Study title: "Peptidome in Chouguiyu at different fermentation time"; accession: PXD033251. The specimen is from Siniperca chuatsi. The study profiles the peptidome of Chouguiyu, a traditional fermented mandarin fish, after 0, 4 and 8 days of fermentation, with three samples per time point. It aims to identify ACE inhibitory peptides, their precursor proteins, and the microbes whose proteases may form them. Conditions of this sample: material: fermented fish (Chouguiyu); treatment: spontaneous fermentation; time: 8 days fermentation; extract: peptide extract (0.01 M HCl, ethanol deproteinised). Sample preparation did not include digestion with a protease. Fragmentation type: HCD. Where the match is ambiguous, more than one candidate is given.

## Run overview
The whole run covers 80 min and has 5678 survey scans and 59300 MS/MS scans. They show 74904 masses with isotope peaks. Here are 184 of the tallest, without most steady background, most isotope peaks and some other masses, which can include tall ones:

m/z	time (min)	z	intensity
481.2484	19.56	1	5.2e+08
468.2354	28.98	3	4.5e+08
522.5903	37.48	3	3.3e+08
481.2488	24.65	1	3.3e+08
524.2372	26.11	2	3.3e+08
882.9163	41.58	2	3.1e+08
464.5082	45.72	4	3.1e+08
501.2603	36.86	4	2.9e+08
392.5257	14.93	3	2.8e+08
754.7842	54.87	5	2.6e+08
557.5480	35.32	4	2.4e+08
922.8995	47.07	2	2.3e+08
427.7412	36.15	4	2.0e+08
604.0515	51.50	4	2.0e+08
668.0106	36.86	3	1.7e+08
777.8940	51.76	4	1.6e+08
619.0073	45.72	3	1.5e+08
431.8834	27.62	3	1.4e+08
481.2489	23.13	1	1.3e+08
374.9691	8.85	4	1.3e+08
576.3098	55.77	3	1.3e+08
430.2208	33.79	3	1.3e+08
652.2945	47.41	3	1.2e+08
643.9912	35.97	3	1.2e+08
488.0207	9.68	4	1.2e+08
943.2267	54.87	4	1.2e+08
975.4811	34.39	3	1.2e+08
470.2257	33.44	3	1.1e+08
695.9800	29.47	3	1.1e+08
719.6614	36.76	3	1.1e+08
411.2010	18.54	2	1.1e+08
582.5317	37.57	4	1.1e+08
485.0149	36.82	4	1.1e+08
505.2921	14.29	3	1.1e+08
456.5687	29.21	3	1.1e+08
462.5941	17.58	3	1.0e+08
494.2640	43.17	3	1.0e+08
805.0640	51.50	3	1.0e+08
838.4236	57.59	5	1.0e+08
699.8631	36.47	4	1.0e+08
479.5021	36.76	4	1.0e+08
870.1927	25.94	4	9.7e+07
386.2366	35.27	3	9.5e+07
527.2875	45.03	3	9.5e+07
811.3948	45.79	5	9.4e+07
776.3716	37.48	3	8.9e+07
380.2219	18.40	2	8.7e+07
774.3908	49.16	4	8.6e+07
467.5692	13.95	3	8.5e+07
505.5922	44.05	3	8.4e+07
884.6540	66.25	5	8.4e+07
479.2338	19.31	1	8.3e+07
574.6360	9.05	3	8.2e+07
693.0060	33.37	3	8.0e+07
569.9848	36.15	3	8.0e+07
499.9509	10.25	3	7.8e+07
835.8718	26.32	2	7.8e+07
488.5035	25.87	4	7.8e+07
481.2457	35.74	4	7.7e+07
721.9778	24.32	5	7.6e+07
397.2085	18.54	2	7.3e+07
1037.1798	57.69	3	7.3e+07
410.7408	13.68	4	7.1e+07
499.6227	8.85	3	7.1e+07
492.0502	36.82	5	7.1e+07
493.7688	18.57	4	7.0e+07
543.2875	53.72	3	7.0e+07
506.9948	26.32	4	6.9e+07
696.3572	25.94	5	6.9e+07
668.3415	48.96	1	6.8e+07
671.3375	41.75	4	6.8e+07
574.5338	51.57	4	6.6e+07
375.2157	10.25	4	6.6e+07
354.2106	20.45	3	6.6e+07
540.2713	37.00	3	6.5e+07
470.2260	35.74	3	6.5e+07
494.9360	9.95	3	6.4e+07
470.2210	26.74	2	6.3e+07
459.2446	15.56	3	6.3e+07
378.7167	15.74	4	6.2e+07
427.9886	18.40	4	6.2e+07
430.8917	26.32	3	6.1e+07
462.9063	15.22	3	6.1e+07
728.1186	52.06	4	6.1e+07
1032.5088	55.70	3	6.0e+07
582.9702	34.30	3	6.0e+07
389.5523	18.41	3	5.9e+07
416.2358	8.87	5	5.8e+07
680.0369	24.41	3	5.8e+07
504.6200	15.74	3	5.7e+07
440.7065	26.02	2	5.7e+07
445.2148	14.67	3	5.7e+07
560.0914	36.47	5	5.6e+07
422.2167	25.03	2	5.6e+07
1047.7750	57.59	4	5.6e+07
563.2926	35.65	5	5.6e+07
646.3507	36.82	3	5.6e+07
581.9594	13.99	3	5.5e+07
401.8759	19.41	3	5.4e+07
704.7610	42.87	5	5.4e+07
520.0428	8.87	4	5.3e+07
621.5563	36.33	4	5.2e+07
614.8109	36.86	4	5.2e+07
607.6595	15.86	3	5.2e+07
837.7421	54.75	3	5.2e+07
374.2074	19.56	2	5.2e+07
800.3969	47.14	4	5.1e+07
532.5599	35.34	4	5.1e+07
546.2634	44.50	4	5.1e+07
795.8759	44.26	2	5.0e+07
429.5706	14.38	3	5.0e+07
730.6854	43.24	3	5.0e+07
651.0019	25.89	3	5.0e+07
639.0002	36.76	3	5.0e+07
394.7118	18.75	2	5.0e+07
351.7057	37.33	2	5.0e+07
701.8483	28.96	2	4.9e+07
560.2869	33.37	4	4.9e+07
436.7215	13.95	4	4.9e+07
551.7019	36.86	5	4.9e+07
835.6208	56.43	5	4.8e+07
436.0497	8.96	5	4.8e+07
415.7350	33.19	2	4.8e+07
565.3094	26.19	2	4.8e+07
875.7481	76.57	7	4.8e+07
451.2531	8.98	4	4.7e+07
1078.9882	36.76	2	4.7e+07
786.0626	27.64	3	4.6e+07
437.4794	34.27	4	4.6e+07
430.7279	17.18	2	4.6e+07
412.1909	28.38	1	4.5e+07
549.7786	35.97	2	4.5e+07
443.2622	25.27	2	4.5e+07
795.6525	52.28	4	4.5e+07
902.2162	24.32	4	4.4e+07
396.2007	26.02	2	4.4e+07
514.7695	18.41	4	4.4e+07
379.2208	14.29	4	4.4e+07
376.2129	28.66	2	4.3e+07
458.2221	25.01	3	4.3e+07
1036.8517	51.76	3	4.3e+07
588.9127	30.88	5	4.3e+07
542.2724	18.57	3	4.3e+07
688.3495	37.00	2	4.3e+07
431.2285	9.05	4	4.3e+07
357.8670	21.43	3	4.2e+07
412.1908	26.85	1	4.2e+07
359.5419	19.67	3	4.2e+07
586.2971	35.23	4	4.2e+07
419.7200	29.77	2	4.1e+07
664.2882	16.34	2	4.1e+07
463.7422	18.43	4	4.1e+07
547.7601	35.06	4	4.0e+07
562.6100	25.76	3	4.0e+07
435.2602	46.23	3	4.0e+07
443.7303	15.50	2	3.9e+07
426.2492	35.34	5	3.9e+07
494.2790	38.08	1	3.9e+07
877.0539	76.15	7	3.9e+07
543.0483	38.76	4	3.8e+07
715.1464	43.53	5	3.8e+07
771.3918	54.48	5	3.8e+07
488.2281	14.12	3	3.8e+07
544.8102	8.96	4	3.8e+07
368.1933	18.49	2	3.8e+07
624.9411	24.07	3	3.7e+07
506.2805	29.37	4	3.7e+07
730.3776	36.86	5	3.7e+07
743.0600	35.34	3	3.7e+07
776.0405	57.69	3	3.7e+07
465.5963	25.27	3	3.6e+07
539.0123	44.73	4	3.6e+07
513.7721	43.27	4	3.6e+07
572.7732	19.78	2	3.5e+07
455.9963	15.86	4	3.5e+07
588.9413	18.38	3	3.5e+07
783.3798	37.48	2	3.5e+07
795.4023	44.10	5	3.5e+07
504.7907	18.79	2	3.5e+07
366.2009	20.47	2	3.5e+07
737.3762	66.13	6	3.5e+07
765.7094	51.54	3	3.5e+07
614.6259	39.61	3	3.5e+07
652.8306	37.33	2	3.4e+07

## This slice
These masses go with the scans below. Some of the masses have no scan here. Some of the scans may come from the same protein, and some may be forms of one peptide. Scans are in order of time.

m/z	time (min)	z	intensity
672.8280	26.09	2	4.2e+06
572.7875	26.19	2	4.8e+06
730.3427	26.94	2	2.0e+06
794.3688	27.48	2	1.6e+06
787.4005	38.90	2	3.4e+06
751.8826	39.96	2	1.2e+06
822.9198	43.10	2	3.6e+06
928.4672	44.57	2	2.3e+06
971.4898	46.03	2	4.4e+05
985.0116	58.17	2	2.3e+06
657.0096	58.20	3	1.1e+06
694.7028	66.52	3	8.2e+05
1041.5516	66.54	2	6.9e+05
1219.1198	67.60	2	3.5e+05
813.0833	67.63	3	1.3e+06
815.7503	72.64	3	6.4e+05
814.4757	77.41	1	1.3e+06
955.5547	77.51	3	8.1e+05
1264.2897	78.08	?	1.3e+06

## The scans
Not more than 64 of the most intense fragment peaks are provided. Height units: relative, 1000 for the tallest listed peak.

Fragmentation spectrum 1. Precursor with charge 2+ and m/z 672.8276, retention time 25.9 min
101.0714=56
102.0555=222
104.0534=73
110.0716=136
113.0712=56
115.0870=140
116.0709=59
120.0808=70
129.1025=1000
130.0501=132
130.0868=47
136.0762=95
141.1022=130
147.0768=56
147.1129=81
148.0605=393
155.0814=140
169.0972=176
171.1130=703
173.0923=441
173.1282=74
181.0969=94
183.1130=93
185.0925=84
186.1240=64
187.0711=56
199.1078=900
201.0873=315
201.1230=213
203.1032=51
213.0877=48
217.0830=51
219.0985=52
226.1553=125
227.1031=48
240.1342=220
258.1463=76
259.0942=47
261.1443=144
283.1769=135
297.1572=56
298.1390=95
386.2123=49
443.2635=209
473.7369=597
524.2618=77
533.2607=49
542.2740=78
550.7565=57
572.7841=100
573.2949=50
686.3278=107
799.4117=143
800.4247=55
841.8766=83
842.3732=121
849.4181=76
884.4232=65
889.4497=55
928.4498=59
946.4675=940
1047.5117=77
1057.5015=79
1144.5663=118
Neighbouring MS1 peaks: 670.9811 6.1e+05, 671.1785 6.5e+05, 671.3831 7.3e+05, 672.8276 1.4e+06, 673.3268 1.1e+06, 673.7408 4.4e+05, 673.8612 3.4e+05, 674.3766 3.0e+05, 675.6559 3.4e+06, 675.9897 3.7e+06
Suggested sequence: AEPTPGKMQGSLE
Estimated confidence: very high
Interpreted peaks: 946.4675 [y9], 473.7369 [y9^2], 173.0923 [a2], 148.0605 [y1], 201.0873 [b2], 102.0555 [imm(E)], 240.1342 [GSL-18 internal], 261.1443 [y2], 283.1769 [PGK internal], 130.0501 [y1-18], 1144.5663 [y11], 572.7841 [y11^2], 298.1390 [b3], 542.2740 [PGKMQ internal], 524.2618 [y10^2], 1047.5117 [y10], 258.1463 [GSL internal], 849.4181 [y8], 104.0534 [imm(M)], 928.4498 [y9-18], 101.0714 [imm(Q)], 533.2607 [y5]

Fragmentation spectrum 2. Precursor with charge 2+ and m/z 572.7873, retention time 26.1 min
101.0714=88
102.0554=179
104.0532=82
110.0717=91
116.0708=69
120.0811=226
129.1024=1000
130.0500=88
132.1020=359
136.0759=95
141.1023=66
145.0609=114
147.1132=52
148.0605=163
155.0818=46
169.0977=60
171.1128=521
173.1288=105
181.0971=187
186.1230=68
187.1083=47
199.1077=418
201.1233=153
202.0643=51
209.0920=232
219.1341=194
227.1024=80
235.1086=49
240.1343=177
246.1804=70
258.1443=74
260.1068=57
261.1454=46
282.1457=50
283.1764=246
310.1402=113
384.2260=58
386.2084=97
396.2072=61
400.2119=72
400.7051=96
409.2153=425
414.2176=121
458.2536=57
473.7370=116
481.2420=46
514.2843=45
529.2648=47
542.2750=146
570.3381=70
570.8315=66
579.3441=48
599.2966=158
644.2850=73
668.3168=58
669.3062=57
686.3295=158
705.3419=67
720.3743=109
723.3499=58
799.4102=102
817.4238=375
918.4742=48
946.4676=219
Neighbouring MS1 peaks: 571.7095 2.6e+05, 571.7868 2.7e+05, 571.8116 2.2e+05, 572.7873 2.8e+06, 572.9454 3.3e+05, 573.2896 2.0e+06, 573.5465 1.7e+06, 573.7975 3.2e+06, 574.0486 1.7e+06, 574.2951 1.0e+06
Suggested sequence: EPTPGKMQGSL
Estimated confidence: very high
Interpreted peaks: 409.2153 [y8^2], 199.1077 [a2], 817.4238 [y8], 132.1020 [y1], 283.1764 [PGK internal], 209.0920 [b2-18], 219.1341 [y2], 102.0554 [a1], 599.2966 [PGKMQG internal], 201.1233 [y2-18], 542.2750 [PGKMQ internal], 414.2176 [PGKM internal], 310.1402 [b3-18], 720.3743 [y7], 799.4102 [y8-18], 400.7051 [y8-17^2], 101.0714 [imm(Q)], 104.0532 [imm(M)], 227.1024 [b2], 258.1443 [y3-18], 400.2119 [y8-18^2], 384.2260 [TPGK internal], 723.3499 [b7-18], 918.4742 [y9]

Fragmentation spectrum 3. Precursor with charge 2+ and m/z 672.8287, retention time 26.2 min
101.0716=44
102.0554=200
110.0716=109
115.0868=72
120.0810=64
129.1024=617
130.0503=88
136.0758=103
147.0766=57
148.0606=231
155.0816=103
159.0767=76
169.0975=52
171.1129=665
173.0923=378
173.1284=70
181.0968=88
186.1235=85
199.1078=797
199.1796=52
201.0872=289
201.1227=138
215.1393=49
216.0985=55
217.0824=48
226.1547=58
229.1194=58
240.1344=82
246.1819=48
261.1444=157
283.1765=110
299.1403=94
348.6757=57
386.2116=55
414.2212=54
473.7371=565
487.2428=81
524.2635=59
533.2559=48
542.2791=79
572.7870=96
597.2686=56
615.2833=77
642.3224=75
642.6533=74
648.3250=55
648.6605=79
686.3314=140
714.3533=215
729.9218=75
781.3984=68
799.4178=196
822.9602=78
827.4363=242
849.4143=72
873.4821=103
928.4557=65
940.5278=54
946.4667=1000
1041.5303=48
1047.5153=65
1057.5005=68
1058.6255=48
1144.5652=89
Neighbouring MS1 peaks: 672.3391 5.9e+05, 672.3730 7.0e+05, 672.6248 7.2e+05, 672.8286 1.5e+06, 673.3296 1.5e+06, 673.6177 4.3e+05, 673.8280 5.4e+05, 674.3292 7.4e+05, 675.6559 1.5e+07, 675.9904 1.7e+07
Same precursor as scan 1 and at about the same time. The peaks in common include scan 1's y5, y8, y9, y9^2, y10, y10^2, y11 and y11^2.
Suggested sequence: AEPTPGKMQGSLE
Estimated confidence: very high
Interpreted peaks: 946.4667 [y9], 473.7371 [y9^2], 173.0923 [a2], 201.0872 [b2], 148.0606 [y1], 102.0554 [imm(E)], 261.1444 [y2], 283.1765 [PGK internal], 572.7870 [y11^2], 1144.5652 [y11], 130.0503 [y1-18], 542.2791 [PGKMQ internal], 849.4143 [y8], 928.4557 [y9-18], 1047.5153 [y10], 524.2635 [y10^2], 533.2559 [y5], 101.0716 [imm(Q)]

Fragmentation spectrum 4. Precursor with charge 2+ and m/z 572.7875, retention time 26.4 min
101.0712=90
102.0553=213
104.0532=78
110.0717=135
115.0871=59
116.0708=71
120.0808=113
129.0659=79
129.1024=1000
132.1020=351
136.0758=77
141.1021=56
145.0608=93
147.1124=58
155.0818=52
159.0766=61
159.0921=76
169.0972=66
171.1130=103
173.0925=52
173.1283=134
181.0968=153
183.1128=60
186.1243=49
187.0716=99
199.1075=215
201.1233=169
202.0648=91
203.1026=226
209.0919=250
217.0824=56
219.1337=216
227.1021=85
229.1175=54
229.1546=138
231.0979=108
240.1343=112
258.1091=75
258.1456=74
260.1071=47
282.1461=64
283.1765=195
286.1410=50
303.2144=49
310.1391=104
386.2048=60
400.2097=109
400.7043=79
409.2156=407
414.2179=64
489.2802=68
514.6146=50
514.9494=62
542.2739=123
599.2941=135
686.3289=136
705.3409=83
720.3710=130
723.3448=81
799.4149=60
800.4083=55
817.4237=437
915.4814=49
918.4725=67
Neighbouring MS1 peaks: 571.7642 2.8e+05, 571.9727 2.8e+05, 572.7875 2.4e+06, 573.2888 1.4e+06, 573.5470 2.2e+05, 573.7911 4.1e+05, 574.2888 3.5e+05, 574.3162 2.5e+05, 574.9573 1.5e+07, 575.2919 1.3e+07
The same precursor as scan 2 and at about the same time. Recurring here: that scan's b2, y1, y2, y7, y8, y8^2 and y9.
Suggested sequence: EPTPGKMQGSL
Estimated confidence: very high
Interpreted peaks: 817.4237 [y8], 409.2156 [y8^2], 132.1020 [y1], 209.0919 [b2-18], 219.1337 [y2], 199.1075 [a2], 102.0553 [a1], 283.1765 [PGK internal], 201.1233 [y2-18], 599.2941 [PGKMQG internal], 720.3710 [y7], 542.2739 [PGKMQ internal], 400.2097 [y8-18^2], 310.1391 [b3-18], 145.0608 [GS internal], 101.0712 [imm(Q)], 227.1021 [b2], 723.3448 [b7-18], 400.7043 [y8-17^2], 104.0532 [imm(M)], 258.1456 [y3-18], 918.4725 [y9], 414.2179 [PGKM internal], 386.2048 [y4-18], 799.4149 [y8-18], 155.0818 [PG internal], 186.1243 [GK internal], 260.1071 [MQ internal]

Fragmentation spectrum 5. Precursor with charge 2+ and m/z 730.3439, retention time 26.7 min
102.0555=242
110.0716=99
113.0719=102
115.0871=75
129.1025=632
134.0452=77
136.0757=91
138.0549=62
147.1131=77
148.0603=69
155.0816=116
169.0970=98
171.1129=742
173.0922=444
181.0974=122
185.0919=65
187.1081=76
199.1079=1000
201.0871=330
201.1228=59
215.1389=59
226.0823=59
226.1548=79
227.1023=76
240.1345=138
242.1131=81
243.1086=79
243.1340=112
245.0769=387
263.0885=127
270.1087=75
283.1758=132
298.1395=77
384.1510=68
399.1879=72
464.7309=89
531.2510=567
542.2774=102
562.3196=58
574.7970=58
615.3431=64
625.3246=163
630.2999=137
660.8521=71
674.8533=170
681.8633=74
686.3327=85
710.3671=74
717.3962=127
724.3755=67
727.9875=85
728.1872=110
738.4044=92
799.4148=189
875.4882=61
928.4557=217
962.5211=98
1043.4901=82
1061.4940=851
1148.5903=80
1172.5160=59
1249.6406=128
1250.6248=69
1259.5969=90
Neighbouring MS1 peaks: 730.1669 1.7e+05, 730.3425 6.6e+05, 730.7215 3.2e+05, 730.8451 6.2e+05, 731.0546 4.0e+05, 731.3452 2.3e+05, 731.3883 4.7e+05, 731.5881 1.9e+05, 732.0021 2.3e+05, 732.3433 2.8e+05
Relative to scan 3, this peptide measures about 115.03 Da heavier. The peaks in common include that scan's b2. Moved by the same mass, divided by the ion's charge: scan 3's y1 to 263.0885 (y2 here), y9 to 1061.4940 (y10 here), y9^2 to 531.2510 (y10^2 here), y11 to 1259.5969 (y12 here), y11^2 to 630.2999 (y12^2 here).
Suggested sequence: AEPTPGKMQGSLED
Estimated confidence: high
Interpreted peaks: 1061.4940 [y10], 531.2510 [y10^2], 173.0922 [a2], 245.0769 [y2-18], 201.0871 [b2], 102.0555 [imm(E)], 630.2999 [y12^2], 283.1758 [PGK internal], 263.0885 [y2], 542.2774 [PGKMQ internal], 1259.5969 [y12], 1043.4901 [y10-18], 134.0452 [y1], 298.1395 [b3], 399.1879 [b4]

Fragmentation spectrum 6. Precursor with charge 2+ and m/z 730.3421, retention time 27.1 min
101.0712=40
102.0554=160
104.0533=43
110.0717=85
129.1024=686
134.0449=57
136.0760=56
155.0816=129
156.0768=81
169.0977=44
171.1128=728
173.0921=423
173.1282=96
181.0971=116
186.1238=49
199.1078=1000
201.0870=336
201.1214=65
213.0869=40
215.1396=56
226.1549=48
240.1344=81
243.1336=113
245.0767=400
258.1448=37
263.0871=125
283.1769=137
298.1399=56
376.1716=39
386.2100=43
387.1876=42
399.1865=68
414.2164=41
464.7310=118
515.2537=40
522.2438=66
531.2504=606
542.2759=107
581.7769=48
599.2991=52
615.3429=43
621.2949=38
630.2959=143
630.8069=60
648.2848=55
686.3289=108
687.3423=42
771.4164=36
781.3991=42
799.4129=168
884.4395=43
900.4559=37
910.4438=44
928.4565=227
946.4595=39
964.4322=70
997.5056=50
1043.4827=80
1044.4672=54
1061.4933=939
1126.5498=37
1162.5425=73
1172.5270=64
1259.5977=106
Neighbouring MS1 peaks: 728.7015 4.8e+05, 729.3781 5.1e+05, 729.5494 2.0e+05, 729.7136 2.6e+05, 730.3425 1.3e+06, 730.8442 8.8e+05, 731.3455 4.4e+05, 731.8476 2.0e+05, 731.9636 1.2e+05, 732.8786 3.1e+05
Same precursor as scan 5 and at about the same time. The peaks in common include that scan's b3, b4, y1, y2, y10, y10^2, y12 and y12^2.
Suggested sequence: AEPTPGKMQGSLED
Estimated confidence: very high
Interpreted peaks: 199.1078 [PT internal], 1061.4933 [y10], 171.1128 [PT-28 internal], 531.2504 [y10^2], 173.0921 [a2], 245.0767 [y2-18], 201.0870 [b2], 102.0554 [imm(E)], 630.2959 [y12^2], 283.1769 [PGK internal], 155.0816 [PG internal], 263.0871 [y2], 181.0971 [PT-18 internal], 243.1336 [LE internal], 542.2759 [PGKMQ internal], 1259.5977 [y12], 173.1282 [SL-28 internal], 240.1344 [GSL-18 internal], 1043.4827 [y10-18], 1162.5425 [y11], 964.4322 [y9], 399.1865 [b4], 522.2438 [y10-18^2], 201.1214 [SL internal], 134.0449 [y1], 215.1396 [LE-28 internal], 298.1399 [b3], 648.2848 [y6], 1044.4672 [y10-17], 599.2991 [b12^2], 186.1238 [GK internal], 581.7769 [y11^2], 104.0533 [imm(M)], 387.1876 [GSLE internal], 414.2164 [PGKM internal], 101.0712 [imm(Q)], 376.1716 [y3], 621.2949 [y12-18^2], 258.1448 [GSL internal]

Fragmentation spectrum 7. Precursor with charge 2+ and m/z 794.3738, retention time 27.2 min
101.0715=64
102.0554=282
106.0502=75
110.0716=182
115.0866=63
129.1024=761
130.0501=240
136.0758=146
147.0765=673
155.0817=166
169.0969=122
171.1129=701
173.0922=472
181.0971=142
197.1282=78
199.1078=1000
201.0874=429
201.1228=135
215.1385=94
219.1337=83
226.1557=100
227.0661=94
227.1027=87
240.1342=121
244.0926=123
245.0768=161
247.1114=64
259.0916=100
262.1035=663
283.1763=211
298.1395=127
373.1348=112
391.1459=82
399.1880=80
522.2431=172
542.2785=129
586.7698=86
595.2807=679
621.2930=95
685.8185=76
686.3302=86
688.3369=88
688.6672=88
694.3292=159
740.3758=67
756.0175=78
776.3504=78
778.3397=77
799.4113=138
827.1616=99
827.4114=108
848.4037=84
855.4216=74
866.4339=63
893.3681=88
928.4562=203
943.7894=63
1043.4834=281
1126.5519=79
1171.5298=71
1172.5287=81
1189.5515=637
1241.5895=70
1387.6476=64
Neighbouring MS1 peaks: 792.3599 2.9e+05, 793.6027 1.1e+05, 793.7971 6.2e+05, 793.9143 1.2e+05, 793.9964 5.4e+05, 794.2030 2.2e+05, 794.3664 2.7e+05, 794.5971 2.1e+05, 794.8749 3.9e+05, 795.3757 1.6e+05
Compared with scan 5, the neutral mass is about 128.06 Da heavier. The peaks in common include scan 5's b2, b3 and b4. Shifted by that mass, divided by the ion's charge: that scan's y1 to 262.1035 (y2 here), y2 to 391.1459 (y3 here), y10 to 1189.5515 (y11 here), y10^2 to 595.2807 (y11^2 here), y12 to 1387.6476 (y13 here).
Suggested sequence: AEPTPGKMQGSLEDQ
Estimated confidence: very high
Interpreted peaks: 199.1078 [PT internal], 171.1129 [PT-28 internal], 595.2807 [y11^2], 147.0765 [y1], 262.1035 [y2], 1189.5515 [y11], 173.0922 [a2], 201.0874 [b2], 102.0554 [imm(E)], 130.0501 [y1-17], 283.1763 [PGK internal], 155.0817 [PG internal], 245.0768 [y2-17], 694.3292 [y13^2], 181.0971 [PT-18 internal], 201.1228 [SL internal], 542.2785 [PGKMQ internal], 298.1395 [b3], 244.0926 [y2-18], 373.1348 [y3-18], 227.1027 [EP internal], 586.7698 [y11-17^2], 391.1459 [y3], 1172.5287 [y11-17], 399.1880 [b4], 685.8185 [y13-17^2], 1387.6476 [y13], 101.0715 [imm(Q)]

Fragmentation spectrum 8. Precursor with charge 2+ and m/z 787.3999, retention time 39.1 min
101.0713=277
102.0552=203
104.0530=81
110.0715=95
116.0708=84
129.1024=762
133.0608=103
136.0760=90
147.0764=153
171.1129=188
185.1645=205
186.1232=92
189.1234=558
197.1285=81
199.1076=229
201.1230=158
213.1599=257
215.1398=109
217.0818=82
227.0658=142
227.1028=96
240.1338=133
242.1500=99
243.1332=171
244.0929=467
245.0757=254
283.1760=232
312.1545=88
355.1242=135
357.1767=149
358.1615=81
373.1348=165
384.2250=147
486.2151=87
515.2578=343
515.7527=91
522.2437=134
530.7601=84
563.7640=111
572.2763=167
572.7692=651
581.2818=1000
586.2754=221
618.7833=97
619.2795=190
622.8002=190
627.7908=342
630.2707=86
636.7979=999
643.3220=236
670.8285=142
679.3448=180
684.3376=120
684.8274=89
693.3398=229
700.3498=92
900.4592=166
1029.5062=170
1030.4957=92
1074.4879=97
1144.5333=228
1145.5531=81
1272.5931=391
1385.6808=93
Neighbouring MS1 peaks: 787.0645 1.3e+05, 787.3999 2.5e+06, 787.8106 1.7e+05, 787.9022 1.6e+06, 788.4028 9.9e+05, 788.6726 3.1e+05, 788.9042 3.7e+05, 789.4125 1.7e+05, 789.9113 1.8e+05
Suggested sequence: TPGKMQGSLEDQIVA
Estimated confidence: very high
Interpreted peaks: 636.7979 [b12^2], 572.7692 [b11^2], 189.1234 [y2], 244.0929 [DQ internal], 1272.5931 [b12], 515.2578 [b5], 627.7908 [b12-18^2], 101.0713 [imm(Q)], 213.1599 [IV internal], 245.0757 [ED internal], 643.3220 [b6], 283.1760 [PGK internal], 199.1076 [b2], 693.3398 [b13^2], 1144.5333 [b11], 185.1645 [IV-28 internal], 102.0552 [imm(E)], 171.1129 [a2], 679.3448 [y13-18^2], 243.1332 [LE internal], 1029.5062 [b10], 900.4592 [b9], 373.1348 [EDQ internal], 201.1230 [SL internal], 357.1767 [DQI internal], 384.2250 [b4], 227.0658 [ED-18 internal], 355.1242 [EDQ-18 internal], 684.3376 [b13-18^2], 563.7640 [b11-18^2], 215.1398 [LE-28 internal], 242.1500 [QI internal], 1385.6808 [b13], 186.1232 [GK internal], 700.3498 [b7], 684.8274 [b13-17^2], 217.0818 [ED-28 internal], 358.1615 [LED internal], 104.0530 [imm(M)]

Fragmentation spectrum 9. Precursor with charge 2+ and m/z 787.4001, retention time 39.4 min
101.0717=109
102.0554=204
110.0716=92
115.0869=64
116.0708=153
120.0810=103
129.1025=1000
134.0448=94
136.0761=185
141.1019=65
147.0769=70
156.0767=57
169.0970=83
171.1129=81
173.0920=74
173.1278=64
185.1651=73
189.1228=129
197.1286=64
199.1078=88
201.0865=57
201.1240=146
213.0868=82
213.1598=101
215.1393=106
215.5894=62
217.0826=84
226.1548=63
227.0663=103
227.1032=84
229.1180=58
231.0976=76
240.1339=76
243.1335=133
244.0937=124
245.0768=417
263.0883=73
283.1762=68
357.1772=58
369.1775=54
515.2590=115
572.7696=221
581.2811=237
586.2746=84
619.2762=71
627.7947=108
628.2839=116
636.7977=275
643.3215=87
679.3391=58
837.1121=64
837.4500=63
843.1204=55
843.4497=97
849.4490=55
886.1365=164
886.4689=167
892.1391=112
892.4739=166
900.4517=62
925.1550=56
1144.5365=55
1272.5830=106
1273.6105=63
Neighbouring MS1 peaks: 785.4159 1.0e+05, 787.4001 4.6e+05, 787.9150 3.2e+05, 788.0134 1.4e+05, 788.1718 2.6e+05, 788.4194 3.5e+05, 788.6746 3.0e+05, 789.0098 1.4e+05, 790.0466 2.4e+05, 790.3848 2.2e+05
Same precursor as scan 8 and at about the same time. Recurring here: scan 8's b5, b6, b9, b11, b11^2, b12, b12^2 and y2.
Suggested sequence: TPGKMQGSLEDQIVA
Estimated confidence: very high
Interpreted peaks: 636.7977 [b12^2], 572.7696 [b11^2], 102.0554 [imm(E)], 189.1228 [y2], 628.2839 [b12-17^2], 515.2590 [b5], 101.0717 [imm(Q)], 627.7947 [b12-18^2], 1272.5830 [b12], 199.1078 [b2], 643.3215 [b6], 171.1129 [a2], 900.4517 [b9], 679.3391 [y13-18^2], 1144.5365 [b11]

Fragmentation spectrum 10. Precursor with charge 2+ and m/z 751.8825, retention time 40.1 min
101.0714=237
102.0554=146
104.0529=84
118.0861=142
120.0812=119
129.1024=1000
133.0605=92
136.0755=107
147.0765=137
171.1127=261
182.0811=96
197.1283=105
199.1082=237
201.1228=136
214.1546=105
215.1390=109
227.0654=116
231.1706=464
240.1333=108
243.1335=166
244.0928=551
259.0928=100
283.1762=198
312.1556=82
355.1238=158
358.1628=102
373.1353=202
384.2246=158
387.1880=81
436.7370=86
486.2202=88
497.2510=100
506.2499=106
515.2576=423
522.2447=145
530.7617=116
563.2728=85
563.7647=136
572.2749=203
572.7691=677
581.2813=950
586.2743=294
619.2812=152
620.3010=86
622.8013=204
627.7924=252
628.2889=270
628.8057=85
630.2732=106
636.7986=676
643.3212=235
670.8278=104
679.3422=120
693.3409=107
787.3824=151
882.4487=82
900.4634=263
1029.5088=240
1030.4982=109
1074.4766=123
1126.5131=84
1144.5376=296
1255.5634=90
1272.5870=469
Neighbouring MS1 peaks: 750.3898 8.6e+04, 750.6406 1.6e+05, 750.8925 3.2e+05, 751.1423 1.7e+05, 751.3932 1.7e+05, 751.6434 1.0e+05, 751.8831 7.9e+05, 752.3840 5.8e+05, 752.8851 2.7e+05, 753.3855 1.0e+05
Relative to scan 8, this peptide measures about 71.03 Da lighter. Recurring here: that scan's b6, b9, b10, b11, b11^2, b12, b12^2 and b13^2. Shifted by that mass: scan 8's y2 to 118.0861 (y1 here).
Suggested sequence: TPGKMQGSLEDQIV
Estimated confidence: very high
Interpreted peaks: 572.7691 [b11^2], 636.7986 [b12^2], 244.0928 [DQ internal], 1272.5870 [b12], 231.1706 [y2], 1144.5376 [b11], 586.2743 [y5-17], 628.2889 [b12-17^2], 900.4634 [b9], 171.1127 [a2], 627.7924 [b12-18^2], 1029.5088 [b10], 101.0714 [imm(Q)], 199.1082 [b2], 643.3212 [b6], 373.1353 [EDQ internal], 283.1762 [PGK internal], 243.1335 [LE internal], 355.1238 [EDQ-18 internal], 384.2246 [b4], 787.3824 [b8], 102.0554 [imm(E)], 118.0861 [y1], 201.1228 [SL internal], 563.7647 [b11-18^2], 215.1390 [LE-28 internal], 693.3409 [b13^2], 506.2499 [b10-18^2], 358.1628 [LED internal], 497.2510 [b5-18], 1255.5634 [b12-17], 486.2202 [LEDQ internal], 104.0529 [imm(M)], 1126.5131 [b11-18], 882.4487 [b9-18], 387.1880 [GSLE internal]

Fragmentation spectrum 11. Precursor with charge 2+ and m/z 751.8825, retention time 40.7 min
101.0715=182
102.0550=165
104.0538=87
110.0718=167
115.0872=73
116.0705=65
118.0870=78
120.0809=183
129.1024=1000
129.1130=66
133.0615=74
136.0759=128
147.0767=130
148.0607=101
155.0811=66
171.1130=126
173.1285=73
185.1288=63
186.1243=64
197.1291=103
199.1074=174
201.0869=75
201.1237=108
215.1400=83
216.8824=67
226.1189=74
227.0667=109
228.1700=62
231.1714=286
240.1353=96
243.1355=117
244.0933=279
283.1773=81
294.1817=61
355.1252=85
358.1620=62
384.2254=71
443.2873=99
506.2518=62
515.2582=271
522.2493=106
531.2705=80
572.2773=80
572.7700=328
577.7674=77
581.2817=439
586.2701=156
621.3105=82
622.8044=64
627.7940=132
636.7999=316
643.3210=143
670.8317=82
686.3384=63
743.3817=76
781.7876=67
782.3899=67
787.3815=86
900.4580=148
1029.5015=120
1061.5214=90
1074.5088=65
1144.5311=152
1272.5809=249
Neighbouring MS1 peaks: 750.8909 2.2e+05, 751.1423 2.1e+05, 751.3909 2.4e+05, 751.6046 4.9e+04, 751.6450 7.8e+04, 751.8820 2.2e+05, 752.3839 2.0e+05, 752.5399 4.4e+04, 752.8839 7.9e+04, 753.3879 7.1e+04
Same precursor as scan 10. Recurring here: scan 10's b9, b10, b11, b11^2, b12, b12^2, y1 and y2.
Suggested sequence: TPGKMQGSLEDQIV
Estimated confidence: very high
Interpreted peaks: 572.7700 [b11^2], 636.7999 [b12^2], 231.1714 [y2], 515.2582 [b5], 1272.5809 [b12], 101.0715 [imm(Q)], 199.1074 [b2], 102.0550 [imm(E)], 586.2701 [y5-17], 1144.5311 [b11], 900.4580 [b9], 643.3210 [b6], 627.7940 [b12-18^2], 171.1130 [a2], 1029.5015 [b10], 104.0538 [imm(M)], 787.3815 [b8], 283.1773 [PGK internal], 118.0870 [y1], 384.2254 [b4], 506.2518 [b10-18^2], 358.1620 [LED internal]

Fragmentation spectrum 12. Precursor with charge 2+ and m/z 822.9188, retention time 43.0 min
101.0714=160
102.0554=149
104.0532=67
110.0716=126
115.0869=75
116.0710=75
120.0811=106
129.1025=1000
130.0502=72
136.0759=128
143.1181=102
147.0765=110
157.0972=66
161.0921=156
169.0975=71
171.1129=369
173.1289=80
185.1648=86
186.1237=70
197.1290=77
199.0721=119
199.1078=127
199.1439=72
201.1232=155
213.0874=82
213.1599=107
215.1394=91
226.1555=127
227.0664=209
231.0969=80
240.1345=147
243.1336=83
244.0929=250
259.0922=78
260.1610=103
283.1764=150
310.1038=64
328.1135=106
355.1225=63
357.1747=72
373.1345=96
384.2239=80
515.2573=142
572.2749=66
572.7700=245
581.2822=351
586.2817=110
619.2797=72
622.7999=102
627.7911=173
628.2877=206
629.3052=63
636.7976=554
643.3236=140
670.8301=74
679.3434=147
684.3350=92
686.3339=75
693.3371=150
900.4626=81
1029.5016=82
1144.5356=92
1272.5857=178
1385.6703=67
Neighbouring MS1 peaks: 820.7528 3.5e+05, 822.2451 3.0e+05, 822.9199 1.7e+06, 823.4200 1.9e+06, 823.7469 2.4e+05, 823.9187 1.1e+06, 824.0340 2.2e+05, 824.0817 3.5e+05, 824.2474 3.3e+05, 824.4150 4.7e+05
Relative to scan 9, this peptide measures about 71.04 Da heavier. Shared peaks include that scan's b2, b5, b6, b9, b11, b11^2, b12 and b12^2. Moved by the same mass: that scan's y2 to 260.1610 (y3 here).
Suggested sequence: TPGKMQGSLEDQIVAA
Estimated confidence: very high
Interpreted peaks: 636.7976 [b12^2], 171.1129 [a2], 572.7700 [b11^2], 628.2877 [b12-17^2], 1272.5857 [b12], 627.7911 [b12-18^2], 101.0714 [imm(Q)], 161.0921 [y2], 283.1764 [PGK internal], 693.3371 [b13^2], 102.0554 [imm(E)], 515.2573 [b5], 643.3236 [b6], 199.1078 [b2], 260.1610 [y3], 373.1345 [EDQ internal], 1144.5356 [b11], 684.3350 [b13-18^2], 1029.5016 [b10], 900.4626 [b9], 384.2239 [b4], 357.1747 [DQI internal], 1385.6703 [b13], 104.0532 [imm(M)], 355.1225 [EDQ-18 internal]

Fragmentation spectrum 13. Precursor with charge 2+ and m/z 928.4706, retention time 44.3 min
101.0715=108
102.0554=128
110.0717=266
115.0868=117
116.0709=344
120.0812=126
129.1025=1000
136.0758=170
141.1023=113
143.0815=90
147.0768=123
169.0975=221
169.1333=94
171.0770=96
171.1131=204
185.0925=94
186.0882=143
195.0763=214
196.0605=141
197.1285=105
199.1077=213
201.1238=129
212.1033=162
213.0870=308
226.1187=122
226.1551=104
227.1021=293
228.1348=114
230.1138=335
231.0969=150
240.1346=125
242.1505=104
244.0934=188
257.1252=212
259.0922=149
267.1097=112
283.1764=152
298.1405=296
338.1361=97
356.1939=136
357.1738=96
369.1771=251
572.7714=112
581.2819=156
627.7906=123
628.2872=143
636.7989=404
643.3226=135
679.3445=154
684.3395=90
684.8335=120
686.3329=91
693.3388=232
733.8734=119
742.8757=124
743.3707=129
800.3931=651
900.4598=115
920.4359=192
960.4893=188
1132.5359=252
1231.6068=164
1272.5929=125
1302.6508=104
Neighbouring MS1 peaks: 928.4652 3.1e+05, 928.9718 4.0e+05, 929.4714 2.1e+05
Against scan 12, the neutral mass is about 211.10 Da heavier. Shared peaks include that scan's b2, b6, b9, b11^2, b12, b12^2 and b13^2.
Suggested sequence: TPGKMQGSLEDQIVAANP
Estimated confidence: very high
Interpreted peaks: 636.7989 [b12^2], 116.0709 [y1], 230.1138 [y2], 213.0870 [y2-17], 693.3388 [b13^2], 199.1077 [b2], 257.1252 [AAN internal], 171.1131 [a2], 212.1033 [y2-18], 283.1764 [PGK internal], 628.2872 [b12-17^2], 356.1939 [VAAN internal], 643.3226 [b6], 743.3707 [b14^2 iso1], 102.0554 [imm(E)], 1272.5929 [b12], 742.8757 [b14^2], 627.7906 [b12-18^2], 684.8335 [b13-17^2], 733.8734 [b14-18^2], 900.4598 [b9], 228.1348 [a3], 572.7714 [b11^2], 101.0715 [imm(Q)], 242.1505 [VAA internal], 684.3395 [b13-18^2]
Further peaks fit a co-eluting peptide: EEPAEAVGDWRKNIED, charge 2, m/z 929.43; its peaks: 259.0922 [b2], 960.4893 [y7], 1132.5359 [y9], 1231.6068 [y10], 1302.6508 [y11]

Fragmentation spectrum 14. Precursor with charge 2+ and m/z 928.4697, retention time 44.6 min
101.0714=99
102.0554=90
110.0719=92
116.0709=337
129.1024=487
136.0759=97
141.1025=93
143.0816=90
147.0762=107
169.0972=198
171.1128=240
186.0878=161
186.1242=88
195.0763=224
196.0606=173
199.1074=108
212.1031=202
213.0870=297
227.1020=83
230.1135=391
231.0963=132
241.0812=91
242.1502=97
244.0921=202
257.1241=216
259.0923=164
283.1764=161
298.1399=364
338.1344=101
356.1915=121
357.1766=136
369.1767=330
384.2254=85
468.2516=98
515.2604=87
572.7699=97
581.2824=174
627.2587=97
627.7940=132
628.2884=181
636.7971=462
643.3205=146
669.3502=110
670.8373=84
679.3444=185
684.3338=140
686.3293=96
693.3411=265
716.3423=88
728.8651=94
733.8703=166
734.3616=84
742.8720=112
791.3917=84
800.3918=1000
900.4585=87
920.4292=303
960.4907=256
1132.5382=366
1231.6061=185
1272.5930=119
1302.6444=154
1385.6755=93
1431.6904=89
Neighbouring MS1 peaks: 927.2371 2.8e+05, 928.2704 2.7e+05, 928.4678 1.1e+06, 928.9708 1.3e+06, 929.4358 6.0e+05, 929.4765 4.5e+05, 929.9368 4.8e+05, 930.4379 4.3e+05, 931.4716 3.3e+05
The same precursor as scan 13 and at about the same time. Shared peaks include scan 13's b9, b11^2, b12, b12^2, b13^2, b14^2, y1 and y2.
Suggested sequence: TPGKMQGSLEDQIVAANP
Estimated confidence: very high
Interpreted peaks: 636.7971 [b12^2], 230.1135 [y2], 116.0709 [y1], 213.0870 [y2-17], 693.3411 [b13^2], 171.1128 [a2], 257.1241 [AAN internal], 212.1031 [y2-18], 628.2884 [b12-17^2], 733.8703 [b14-18^2], 283.1764 [PGK internal], 643.3205 [b6], 684.3338 [b13-18^2], 357.1766 [DQI internal], 627.7940 [b12-18^2], 356.1915 [VAAN internal], 1272.5930 [b12], 742.8720 [b14^2], 199.1074 [b2], 101.0714 [imm(Q)], 572.7699 [b11^2], 242.1502 [VAA internal], 1385.6755 [b13], 102.0554 [imm(E)], 900.4585 [b9], 515.2604 [b5], 384.2254 [b4], 734.3616 [b14-17^2]
Further peaks fit a co-eluting peptide: EEPAEAVGDWRKNIED, charge 2, m/z 929.43; its peaks: 259.0923 [b2], 627.2587 [b6], 960.4907 [y7], 1132.5382 [y9], 1231.6061 [y10], 1302.6444 [y11], 1431.6904 [y12]

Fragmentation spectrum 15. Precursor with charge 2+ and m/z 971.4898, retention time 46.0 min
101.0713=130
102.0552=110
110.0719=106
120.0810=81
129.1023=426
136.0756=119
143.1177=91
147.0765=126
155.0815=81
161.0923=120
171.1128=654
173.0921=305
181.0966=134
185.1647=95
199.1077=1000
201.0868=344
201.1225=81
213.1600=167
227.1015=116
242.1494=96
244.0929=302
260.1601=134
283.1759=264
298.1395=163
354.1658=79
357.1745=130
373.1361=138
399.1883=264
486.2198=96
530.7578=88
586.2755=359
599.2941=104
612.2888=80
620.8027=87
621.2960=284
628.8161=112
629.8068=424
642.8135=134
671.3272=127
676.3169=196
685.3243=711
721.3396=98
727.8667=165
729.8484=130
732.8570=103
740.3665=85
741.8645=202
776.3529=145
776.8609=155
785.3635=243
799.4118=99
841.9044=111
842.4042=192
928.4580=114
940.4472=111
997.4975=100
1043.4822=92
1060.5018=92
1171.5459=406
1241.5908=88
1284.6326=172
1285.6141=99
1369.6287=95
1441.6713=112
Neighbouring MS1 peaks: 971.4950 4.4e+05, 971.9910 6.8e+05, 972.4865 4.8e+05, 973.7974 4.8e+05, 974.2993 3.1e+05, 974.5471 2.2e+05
Compared with scan 12, this peptide measures about 297.14 Da heavier. The peaks in common include scan 12's y2 and y3. Moved by the same mass, divided by the ion's charge: scan 12's b6 to 940.4472 (b9 here), b11 to 1441.6713 (b14 here), b11^2 to 721.3396 (b14^2 here), b12^2 to 785.3635 (b15^2 here), b13^2 to 841.9044 (b16^2 here).
Suggested sequence: AEPTPGKMQGSLEDQIVAA
Estimated confidence: very high
Interpreted peaks: 201.0868 [b2], 173.0921 [a2], 283.1759 [PGK internal], 399.1883 [b4], 785.3635 [b15^2], 842.4042 [b16^2 iso1], 298.1395 [b3], 776.8609 [b15-17^2], 776.3529 [b15-18^2], 373.1361 [EDQ internal], 260.1601 [y3], 357.1745 [DQI internal], 101.0713 [imm(Q)], 161.0923 [y2], 928.4580 [y9-17], 1441.6713 [b14], 841.9044 [b16^2], 940.4472 [b9], 102.0552 [imm(E)], 599.2941 [b12^2], 721.3396 [b14^2], 486.2198 [LEDQ internal], 242.1494 [y3-18]

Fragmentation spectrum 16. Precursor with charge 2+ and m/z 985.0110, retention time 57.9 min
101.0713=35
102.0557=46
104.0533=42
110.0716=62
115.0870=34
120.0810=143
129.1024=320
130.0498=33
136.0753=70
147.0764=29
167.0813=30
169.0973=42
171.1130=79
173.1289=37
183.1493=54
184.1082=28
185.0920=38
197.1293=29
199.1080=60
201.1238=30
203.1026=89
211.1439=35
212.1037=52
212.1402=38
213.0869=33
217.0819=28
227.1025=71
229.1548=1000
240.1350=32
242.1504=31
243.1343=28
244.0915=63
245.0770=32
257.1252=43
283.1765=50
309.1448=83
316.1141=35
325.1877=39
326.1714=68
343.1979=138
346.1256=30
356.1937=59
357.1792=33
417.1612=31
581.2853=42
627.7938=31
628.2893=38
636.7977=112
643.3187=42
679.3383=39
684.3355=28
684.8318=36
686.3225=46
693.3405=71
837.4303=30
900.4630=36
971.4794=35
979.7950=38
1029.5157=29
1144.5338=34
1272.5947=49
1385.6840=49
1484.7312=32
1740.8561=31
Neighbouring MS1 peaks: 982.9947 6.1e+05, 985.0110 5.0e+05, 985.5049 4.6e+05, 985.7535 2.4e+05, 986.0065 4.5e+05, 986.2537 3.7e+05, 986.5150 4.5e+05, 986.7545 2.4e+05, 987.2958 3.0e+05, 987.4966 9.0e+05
Relative to scan 13, this peptide measures about 113.08 Da heavier. The peaks in common include scan 13's b2, b6, b9, b12, b12^2 and b13^2. Shifted by that mass: that scan's y1 to 229.1548 (y2 here), y2 to 343.1979 (y3 here).
Suggested sequence: TPGKMQGSLEDQIVAANPL
Estimated confidence: very high
Interpreted peaks: 229.1548 [y2], 343.1979 [y3], 636.7977 [b12^2], 171.1130 [a2], 693.3405 [b13^2], 326.1714 [y3-17], 244.0915 [DQ internal], 199.1080 [b2], 356.1937 [VAAN internal], 212.1037 [NP internal], 283.1765 [PGK internal], 1385.6840 [b13], 1272.5947 [b12], 102.0557 [imm(E)], 257.1252 [AAN internal], 104.0533 [imm(M)], 643.3187 [b6], 325.1877 [y3-18], 628.2893 [b12-17^2], 173.1289 [SL-28 internal], 900.4630 [b9], 684.8318 [b13-17^2], 101.0713 [imm(Q)], 211.1439 [y2-18], 1144.5338 [b11], 357.1792 [DQI internal], 1484.7312 [b14], 245.0770 [ED internal], 627.7938 [b12-18^2], 1740.8561 [b17], 242.1504 [QI internal], 201.1238 [SL internal], 1029.5157 [b10], 684.3355 [b13-18^2], 243.1343 [LE internal], 184.1082 [NP-28 internal], 217.0819 [ED-28 internal]

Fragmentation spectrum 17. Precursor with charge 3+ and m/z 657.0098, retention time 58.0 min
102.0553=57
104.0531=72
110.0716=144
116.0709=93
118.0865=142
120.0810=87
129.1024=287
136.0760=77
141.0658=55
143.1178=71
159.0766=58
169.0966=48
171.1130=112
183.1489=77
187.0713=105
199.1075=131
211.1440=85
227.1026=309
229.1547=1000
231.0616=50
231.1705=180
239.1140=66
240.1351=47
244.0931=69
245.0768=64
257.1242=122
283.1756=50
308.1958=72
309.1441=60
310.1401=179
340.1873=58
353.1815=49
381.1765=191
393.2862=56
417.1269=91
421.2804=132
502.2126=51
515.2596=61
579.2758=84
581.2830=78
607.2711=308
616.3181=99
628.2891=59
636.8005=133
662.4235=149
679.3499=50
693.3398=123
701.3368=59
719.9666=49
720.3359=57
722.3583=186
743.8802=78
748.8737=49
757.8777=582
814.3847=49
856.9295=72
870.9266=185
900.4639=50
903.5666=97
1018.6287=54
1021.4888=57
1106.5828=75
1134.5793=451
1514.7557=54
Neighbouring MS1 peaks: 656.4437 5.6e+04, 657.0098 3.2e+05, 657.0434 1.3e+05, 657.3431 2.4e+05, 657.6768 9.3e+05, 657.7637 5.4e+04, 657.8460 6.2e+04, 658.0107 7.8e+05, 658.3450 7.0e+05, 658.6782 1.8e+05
Same neutral mass as scan 16, in a different charge state and at about the same time. The peaks in common include scan 16's b2, b9, b12^2, b13^2 and y2.
Suggested sequence: TPGKMQGSLEDQIVAANPL
Estimated confidence: high
Interpreted peaks: 229.1547 [y2], 870.9266 [b17^2], 636.8005 [b12^2], 199.1075 [b2], 693.3398 [b13^2], 257.1242 [AAN internal], 171.1130 [a2], 211.1440 [y2-18], 104.0531 [imm(M)], 515.2596 [b5], 628.2891 [b12-17^2], 102.0553 [imm(E)], 900.4639 [b9], 283.1756 [PGK internal]

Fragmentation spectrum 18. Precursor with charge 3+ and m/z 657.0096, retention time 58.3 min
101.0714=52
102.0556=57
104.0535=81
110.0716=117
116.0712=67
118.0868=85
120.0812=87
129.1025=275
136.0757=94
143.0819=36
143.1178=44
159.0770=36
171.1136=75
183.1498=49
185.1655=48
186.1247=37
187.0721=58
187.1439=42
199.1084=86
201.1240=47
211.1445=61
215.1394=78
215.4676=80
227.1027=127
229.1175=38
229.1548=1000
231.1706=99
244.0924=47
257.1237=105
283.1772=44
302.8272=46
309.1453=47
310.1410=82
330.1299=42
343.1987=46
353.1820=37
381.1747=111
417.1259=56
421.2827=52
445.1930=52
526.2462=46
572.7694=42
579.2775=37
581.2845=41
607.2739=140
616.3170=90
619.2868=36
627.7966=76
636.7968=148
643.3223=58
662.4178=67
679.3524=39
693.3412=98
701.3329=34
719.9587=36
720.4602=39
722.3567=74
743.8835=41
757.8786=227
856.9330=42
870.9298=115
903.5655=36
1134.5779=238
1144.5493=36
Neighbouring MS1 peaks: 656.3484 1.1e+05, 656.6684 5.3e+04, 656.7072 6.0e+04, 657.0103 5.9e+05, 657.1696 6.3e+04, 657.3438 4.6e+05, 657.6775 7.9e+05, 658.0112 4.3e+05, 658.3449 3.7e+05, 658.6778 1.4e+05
Same neutral mass as scan 16, in a different charge state and at about the same time. Shared peaks include scan 16's b2, b6, b12^2, b13^2, y2 and y3.
Suggested sequence: TPGKMQGSLEDQIVAANPL
Estimated confidence: high
Interpreted peaks: 229.1548 [y2], 636.7968 [b12^2], 870.9298 [b17^2], 257.1237 [AAN internal], 693.3412 [b13^2], 199.1084 [b2], 104.0535 [imm(M)], 627.7966 [b12-18^2], 171.1136 [a2], 211.1445 [y2-18], 643.3223 [b6], 102.0556 [imm(E)], 101.0714 [imm(Q)], 445.1930 [SLED internal], 343.1987 [y3], 283.1772 [PGK internal], 572.7694 [b11^2]

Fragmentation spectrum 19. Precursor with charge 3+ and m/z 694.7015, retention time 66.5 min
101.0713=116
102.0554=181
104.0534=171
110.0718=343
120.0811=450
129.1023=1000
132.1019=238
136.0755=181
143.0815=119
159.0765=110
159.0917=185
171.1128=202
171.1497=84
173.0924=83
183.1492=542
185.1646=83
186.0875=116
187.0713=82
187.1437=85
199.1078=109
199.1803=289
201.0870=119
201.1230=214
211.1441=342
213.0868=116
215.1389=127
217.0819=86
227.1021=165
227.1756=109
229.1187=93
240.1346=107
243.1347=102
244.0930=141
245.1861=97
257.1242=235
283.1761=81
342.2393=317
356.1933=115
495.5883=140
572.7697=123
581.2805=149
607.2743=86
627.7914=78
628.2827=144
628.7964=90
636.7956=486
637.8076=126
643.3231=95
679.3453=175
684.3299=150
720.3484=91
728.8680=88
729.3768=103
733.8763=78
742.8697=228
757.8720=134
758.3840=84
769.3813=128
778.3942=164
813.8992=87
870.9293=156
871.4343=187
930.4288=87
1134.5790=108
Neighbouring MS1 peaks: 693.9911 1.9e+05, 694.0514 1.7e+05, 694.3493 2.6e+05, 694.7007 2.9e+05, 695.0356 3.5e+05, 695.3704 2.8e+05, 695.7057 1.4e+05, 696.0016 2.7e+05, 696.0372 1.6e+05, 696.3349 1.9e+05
Against scan 17, the neutral mass is about 113.08 Da heavier. The peaks in common include scan 17's b2, b12^2 and b17^2. Moved by the same mass: that scan's y2 to 342.2393 (y3 here).
Suggested sequence: TPGKMQGSLEDQIVAANPLL
Estimated confidence: very high
Interpreted peaks: 636.7956 [b12^2], 342.2393 [y3], 132.1019 [y1], 257.1242 [AAN internal], 742.8697 [b14^2], 171.1128 [a2], 871.4343 [b17^2 iso1], 102.0554 [imm(E)], 104.0534 [imm(M)], 778.3942 [b15^2], 870.9293 [b17^2], 684.3299 [b13-18^2], 628.2827 [b12-17^2], 572.7697 [b11^2], 101.0713 [imm(Q)], 356.1933 [VAAN internal], 199.1078 [b2], 227.1756 [y2-18], 245.1861 [y2], 643.3231 [b6], 283.1761 [PGK internal], 627.7914 [b12-18^2], 733.8763 [b14-18^2]

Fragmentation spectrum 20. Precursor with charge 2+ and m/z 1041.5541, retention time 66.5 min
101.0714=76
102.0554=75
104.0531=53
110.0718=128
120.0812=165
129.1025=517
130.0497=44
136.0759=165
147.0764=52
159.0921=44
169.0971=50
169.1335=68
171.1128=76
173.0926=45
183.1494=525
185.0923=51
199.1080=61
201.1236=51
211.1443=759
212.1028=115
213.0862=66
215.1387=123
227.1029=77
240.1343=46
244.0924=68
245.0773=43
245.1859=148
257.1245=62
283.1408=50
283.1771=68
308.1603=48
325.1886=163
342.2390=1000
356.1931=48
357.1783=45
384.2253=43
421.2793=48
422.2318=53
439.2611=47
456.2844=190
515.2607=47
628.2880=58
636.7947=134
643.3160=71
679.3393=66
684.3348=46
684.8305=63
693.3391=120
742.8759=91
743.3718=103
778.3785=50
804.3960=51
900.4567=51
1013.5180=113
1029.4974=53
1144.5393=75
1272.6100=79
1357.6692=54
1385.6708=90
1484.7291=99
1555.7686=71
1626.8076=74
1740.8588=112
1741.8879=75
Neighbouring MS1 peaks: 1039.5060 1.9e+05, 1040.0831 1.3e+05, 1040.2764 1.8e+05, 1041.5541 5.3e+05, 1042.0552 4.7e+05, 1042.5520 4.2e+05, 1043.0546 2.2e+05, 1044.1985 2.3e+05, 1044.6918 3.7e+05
The same neutral mass as scan 19, at another charge and at about the same time. Shared peaks include that scan's b2, b6, b12^2, b14^2, b15^2, y2 and y3.
Suggested sequence: TPGKMQGSLEDQIVAANPLL
Estimated confidence: very high
Interpreted peaks: 342.2390 [y3], 211.1443 [PL internal], 183.1494 [PL-28 internal], 456.2844 [y4], 325.1886 [NPL internal], 245.1859 [y2], 636.7947 [b12^2], 693.3391 [b13^2], 212.1028 [NP internal], 1740.8588 [b17], 743.3718 [b14^2 iso1], 1484.7291 [b14], 742.8759 [b14^2], 1385.6708 [b13], 1272.6100 [b12], 101.0714 [imm(Q)], 171.1128 [a2], 1144.5393 [b11], 102.0554 [imm(E)], 1626.8076 [b16], 1555.7686 [b15], 643.3160 [b6], 283.1771 [PGK internal], 244.0924 [DQ internal], 684.8305 [b13-17^2], 257.1245 [AAN internal], 199.1080 [b2], 628.2880 [b12-17^2], 1357.6692 [a13], 104.0531 [imm(M)], 1029.4974 [b10], 201.1236 [SL internal], 900.4567 [b9], 283.1408 [ANP internal], 778.3785 [b15^2], 356.1931 [VAAN internal], 439.2611 [y4-17], 515.2607 [b5], 684.3348 [b13-18^2], 357.1783 [DQI internal], 384.2253 [b4], 245.0773 [ED internal]

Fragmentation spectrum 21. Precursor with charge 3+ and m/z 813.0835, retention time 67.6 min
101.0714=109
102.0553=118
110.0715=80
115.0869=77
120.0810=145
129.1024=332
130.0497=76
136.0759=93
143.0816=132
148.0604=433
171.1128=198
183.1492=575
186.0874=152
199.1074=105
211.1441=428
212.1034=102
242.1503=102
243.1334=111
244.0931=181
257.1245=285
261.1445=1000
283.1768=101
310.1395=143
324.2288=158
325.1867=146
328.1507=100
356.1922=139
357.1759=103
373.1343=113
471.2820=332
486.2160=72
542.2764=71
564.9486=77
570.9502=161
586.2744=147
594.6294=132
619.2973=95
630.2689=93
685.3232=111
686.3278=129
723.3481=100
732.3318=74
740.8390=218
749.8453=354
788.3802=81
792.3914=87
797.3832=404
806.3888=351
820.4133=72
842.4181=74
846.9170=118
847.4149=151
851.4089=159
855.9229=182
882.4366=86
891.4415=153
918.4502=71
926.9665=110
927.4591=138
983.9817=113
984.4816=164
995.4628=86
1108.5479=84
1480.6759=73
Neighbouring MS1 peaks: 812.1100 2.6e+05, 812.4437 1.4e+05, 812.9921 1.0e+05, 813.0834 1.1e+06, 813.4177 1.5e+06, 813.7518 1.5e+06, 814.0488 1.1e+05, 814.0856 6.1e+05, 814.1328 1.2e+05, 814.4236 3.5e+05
Suggested sequence: EPTPGKMQGSLEDQIVAANPLLE
Estimated confidence: high
Interpreted peaks: 261.1445 [y2], 183.1492 [PL-28 internal], 148.0604 [y1], 211.1441 [PL internal], 797.3832 [b15-18^2], 749.8453 [b14^2], 806.3888 [b15^2], 471.2820 [y4], 257.1245 [AAN internal], 740.8390 [b14-18^2], 171.1128 [VA internal], 855.9229 [b16^2], 244.0931 [DQ internal], 984.4816 [b19^2 iso1], 851.4089 [b8-18], 324.2288 [PLL internal], 891.4415 [b17^2], 186.0874 [QG internal], 847.4149 [b16-17^2], 325.1867 [NPL internal], 310.1395 [b3-18], 356.1922 [VAAN internal], 143.0816 [AA internal], 846.9170 [b16-18^2], 102.0553 [a1], 983.9817 [b19^2], 373.1343 [EDQ internal], 243.1334 [y2-18], 926.9665 [b18^2], 101.0714 [imm(Q)], 199.1074 [a2], 357.1759 [DQI internal], 242.1503 [QI internal], 212.1034 [NP internal], 283.1768 [PGK internal], 723.3481 [b7-18], 328.1507 [b3], 619.2973 [b12-18^2], 882.4366 [b17-18^2], 995.4628 [b10-18], 1108.5479 [b11-18], 115.0869 [AA-28 internal], 130.0497 [y1-18], 1480.6759 [b14-18], 542.2764 [PGKMQ internal], 918.4502 [b18-17^2]

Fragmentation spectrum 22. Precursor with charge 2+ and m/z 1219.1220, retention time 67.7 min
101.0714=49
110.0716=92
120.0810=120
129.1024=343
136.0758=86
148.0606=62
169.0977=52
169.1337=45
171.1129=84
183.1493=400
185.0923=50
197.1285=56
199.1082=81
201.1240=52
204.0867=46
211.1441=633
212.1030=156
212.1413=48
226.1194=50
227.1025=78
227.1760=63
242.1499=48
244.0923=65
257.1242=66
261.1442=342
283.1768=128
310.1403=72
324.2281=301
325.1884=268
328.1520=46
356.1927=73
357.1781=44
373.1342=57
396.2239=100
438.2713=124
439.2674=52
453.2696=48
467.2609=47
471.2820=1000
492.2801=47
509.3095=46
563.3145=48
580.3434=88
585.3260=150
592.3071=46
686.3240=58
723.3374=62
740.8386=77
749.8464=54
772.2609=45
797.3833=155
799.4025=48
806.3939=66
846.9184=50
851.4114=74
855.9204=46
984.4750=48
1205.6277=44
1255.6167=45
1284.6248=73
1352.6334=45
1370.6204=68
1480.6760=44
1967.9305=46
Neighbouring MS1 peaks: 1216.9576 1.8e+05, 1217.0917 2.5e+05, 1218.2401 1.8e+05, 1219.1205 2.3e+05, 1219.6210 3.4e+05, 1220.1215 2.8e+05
The same neutral mass as scan 21, at another charge and at about the same time. Recurring here: that scan's b3, b14^2, b15^2, b16^2, y1, y2 and y4.
Suggested sequence: EPTPGKMQGSLEDQIVAANPLLE
Estimated confidence: very high
Interpreted peaks: 471.2820 [y4], 261.1442 [y2], 324.2281 [PLL internal], 325.1884 [NPL internal], 797.3833 [b15-18^2], 585.3260 [y5], 283.1768 [PGK internal], 438.2713 [NPLL internal], 396.2239 [ANPL internal], 199.1082 [a2], 227.1025 [b2], 740.8386 [b14-18^2], 851.4114 [b8-18], 356.1927 [VAAN internal], 310.1403 [b3-18], 1370.6204 [b13], 806.3939 [b15^2], 257.1242 [AAN internal], 148.0606 [y1], 373.1342 [EDQ internal], 749.8464 [b14^2], 846.9184 [b16-18^2], 101.0714 [imm(Q)], 453.2696 [y4-18], 242.1499 [VAA internal], 592.3071 [b6-18], 855.9204 [b16^2], 328.1520 [b3], 1255.6167 [b12], 1352.6334 [b13-18], 357.1781 [DQI internal], 1480.6760 [b14-18]

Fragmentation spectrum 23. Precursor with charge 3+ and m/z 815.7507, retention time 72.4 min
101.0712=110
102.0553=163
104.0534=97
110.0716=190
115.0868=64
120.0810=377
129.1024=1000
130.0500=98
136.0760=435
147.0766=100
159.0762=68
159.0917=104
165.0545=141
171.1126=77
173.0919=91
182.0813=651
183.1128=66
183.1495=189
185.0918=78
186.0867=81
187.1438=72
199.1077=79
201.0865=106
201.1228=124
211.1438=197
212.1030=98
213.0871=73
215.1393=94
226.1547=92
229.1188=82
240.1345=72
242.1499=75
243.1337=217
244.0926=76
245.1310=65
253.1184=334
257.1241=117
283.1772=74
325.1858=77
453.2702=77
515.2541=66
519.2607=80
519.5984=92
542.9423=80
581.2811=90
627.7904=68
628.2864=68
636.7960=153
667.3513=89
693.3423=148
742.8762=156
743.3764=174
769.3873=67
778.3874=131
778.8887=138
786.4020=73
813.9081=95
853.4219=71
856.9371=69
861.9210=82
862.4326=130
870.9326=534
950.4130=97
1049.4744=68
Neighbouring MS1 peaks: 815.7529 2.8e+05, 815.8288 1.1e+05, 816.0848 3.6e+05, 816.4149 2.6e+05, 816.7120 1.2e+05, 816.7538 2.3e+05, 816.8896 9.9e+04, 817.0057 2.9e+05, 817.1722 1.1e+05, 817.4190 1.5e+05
Against scan 20, this peptide measures about 363.14 Da heavier. Recurring here: that scan's b2, b12^2, b13^2, b14^2 and b15^2.
Suggested sequence: TPGKMQGSLEDQIVAANPLLEAY
Estimated confidence: high
Interpreted peaks: 182.0813 [y1], 870.9326 [b17^2], 136.0760 [imm(Y)], 253.1184 [y2], 743.3764 [b14^2 iso1], 102.0553 [imm(E)], 742.8762 [b14^2], 636.7960 [b12^2], 693.3423 [b13^2], 778.8887 [b15^2 iso1], 778.3874 [b15^2], 862.4326 [b17-17^2], 257.1241 [AAN internal], 101.0712 [imm(Q)], 104.0534 [imm(M)], 813.9081 [b16^2], 861.9210 [b17-18^2], 199.1077 [b2], 453.2702 [PLLE internal], 171.1126 [a2], 325.1858 [NPL internal], 242.1499 [VAA internal], 283.1772 [PGK internal], 628.2864 [b12-17^2], 627.7904 [b12-18^2], 769.3873 [b15-18^2], 515.2541 [b10^2]

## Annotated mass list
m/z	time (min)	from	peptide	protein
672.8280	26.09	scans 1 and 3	AEPTPGKMQGSLE	Fast skeletal muscle myosin heavy chain isoform 3 (G0YU50)
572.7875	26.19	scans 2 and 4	EPTPGKMQGSL	Fast skeletal muscle myosin heavy chain isoform 3 (G0YU50)
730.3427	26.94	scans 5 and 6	AEPTPGKMQGSLED	Fast skeletal muscle myosin heavy chain isoform 3 (G0YU50)
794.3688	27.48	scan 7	AEPTPGKMQGSLEDQ	Fast skeletal muscle myosin heavy chain isoform 3 (G0YU50)
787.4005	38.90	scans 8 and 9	TPGKMQGSLEDQIVA	Fast skeletal muscle myosin heavy chain isoform 3 (G0YU50)
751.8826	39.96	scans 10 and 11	TPGKMQGSLEDQIV	Fast skeletal muscle myosin heavy chain isoform 3 (G0YU50)
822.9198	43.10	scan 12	TPGKMQGSLEDQIVAA	Fast skeletal muscle myosin heavy chain isoform 3 (G0YU50)
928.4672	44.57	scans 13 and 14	TPGKMQGSLEDQIVAANP	Fast skeletal muscle myosin heavy chain isoform 3 (G0YU50)
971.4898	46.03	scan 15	AEPTPGKMQGSLEDQIVAA	Fast skeletal muscle myosin heavy chain isoform 3 (G0YU50)
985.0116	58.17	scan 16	TPGKMQGSLEDQIVAANPL	Fast skeletal muscle myosin heavy chain isoform 3 (G0YU50)
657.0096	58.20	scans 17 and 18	TPGKMQGSLEDQIVAANPL	Fast skeletal muscle myosin heavy chain isoform 3 (G0YU50)
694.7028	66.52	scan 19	TPGKMQGSLEDQIVAANPLL	Fast skeletal muscle myosin heavy chain isoform 3 (G0YU50)
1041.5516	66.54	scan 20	TPGKMQGSLEDQIVAANPLL	Fast skeletal muscle myosin heavy chain isoform 3 (G0YU50)
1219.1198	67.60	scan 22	EPTPGKMQGSLEDQIVAANPLLE	Fast skeletal muscle myosin heavy chain isoform 3 (G0YU50)
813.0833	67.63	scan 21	EPTPGKMQGSLEDQIVAANPLLE	Fast skeletal muscle myosin heavy chain isoform 3 (G0YU50)
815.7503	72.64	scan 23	TPGKMQGSLEDQIVAANPLLEAY	Fast skeletal muscle myosin heavy chain isoform 3 (G0YU50)
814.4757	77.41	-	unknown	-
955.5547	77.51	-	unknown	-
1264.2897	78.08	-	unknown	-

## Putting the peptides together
- Scans 1, 2, 3, 4, 5, 6, 7, 8, 9, 10, 11, 12, 13, 14, 15, 16, 17, 18, 19, 20, 21, 22 and 23: 13 peptides of Fast skeletal muscle myosin heavy chain isoform 3 (G0YU50, Siniperca chuatsi). These scans cover residues 207-232 of its 1937 residues.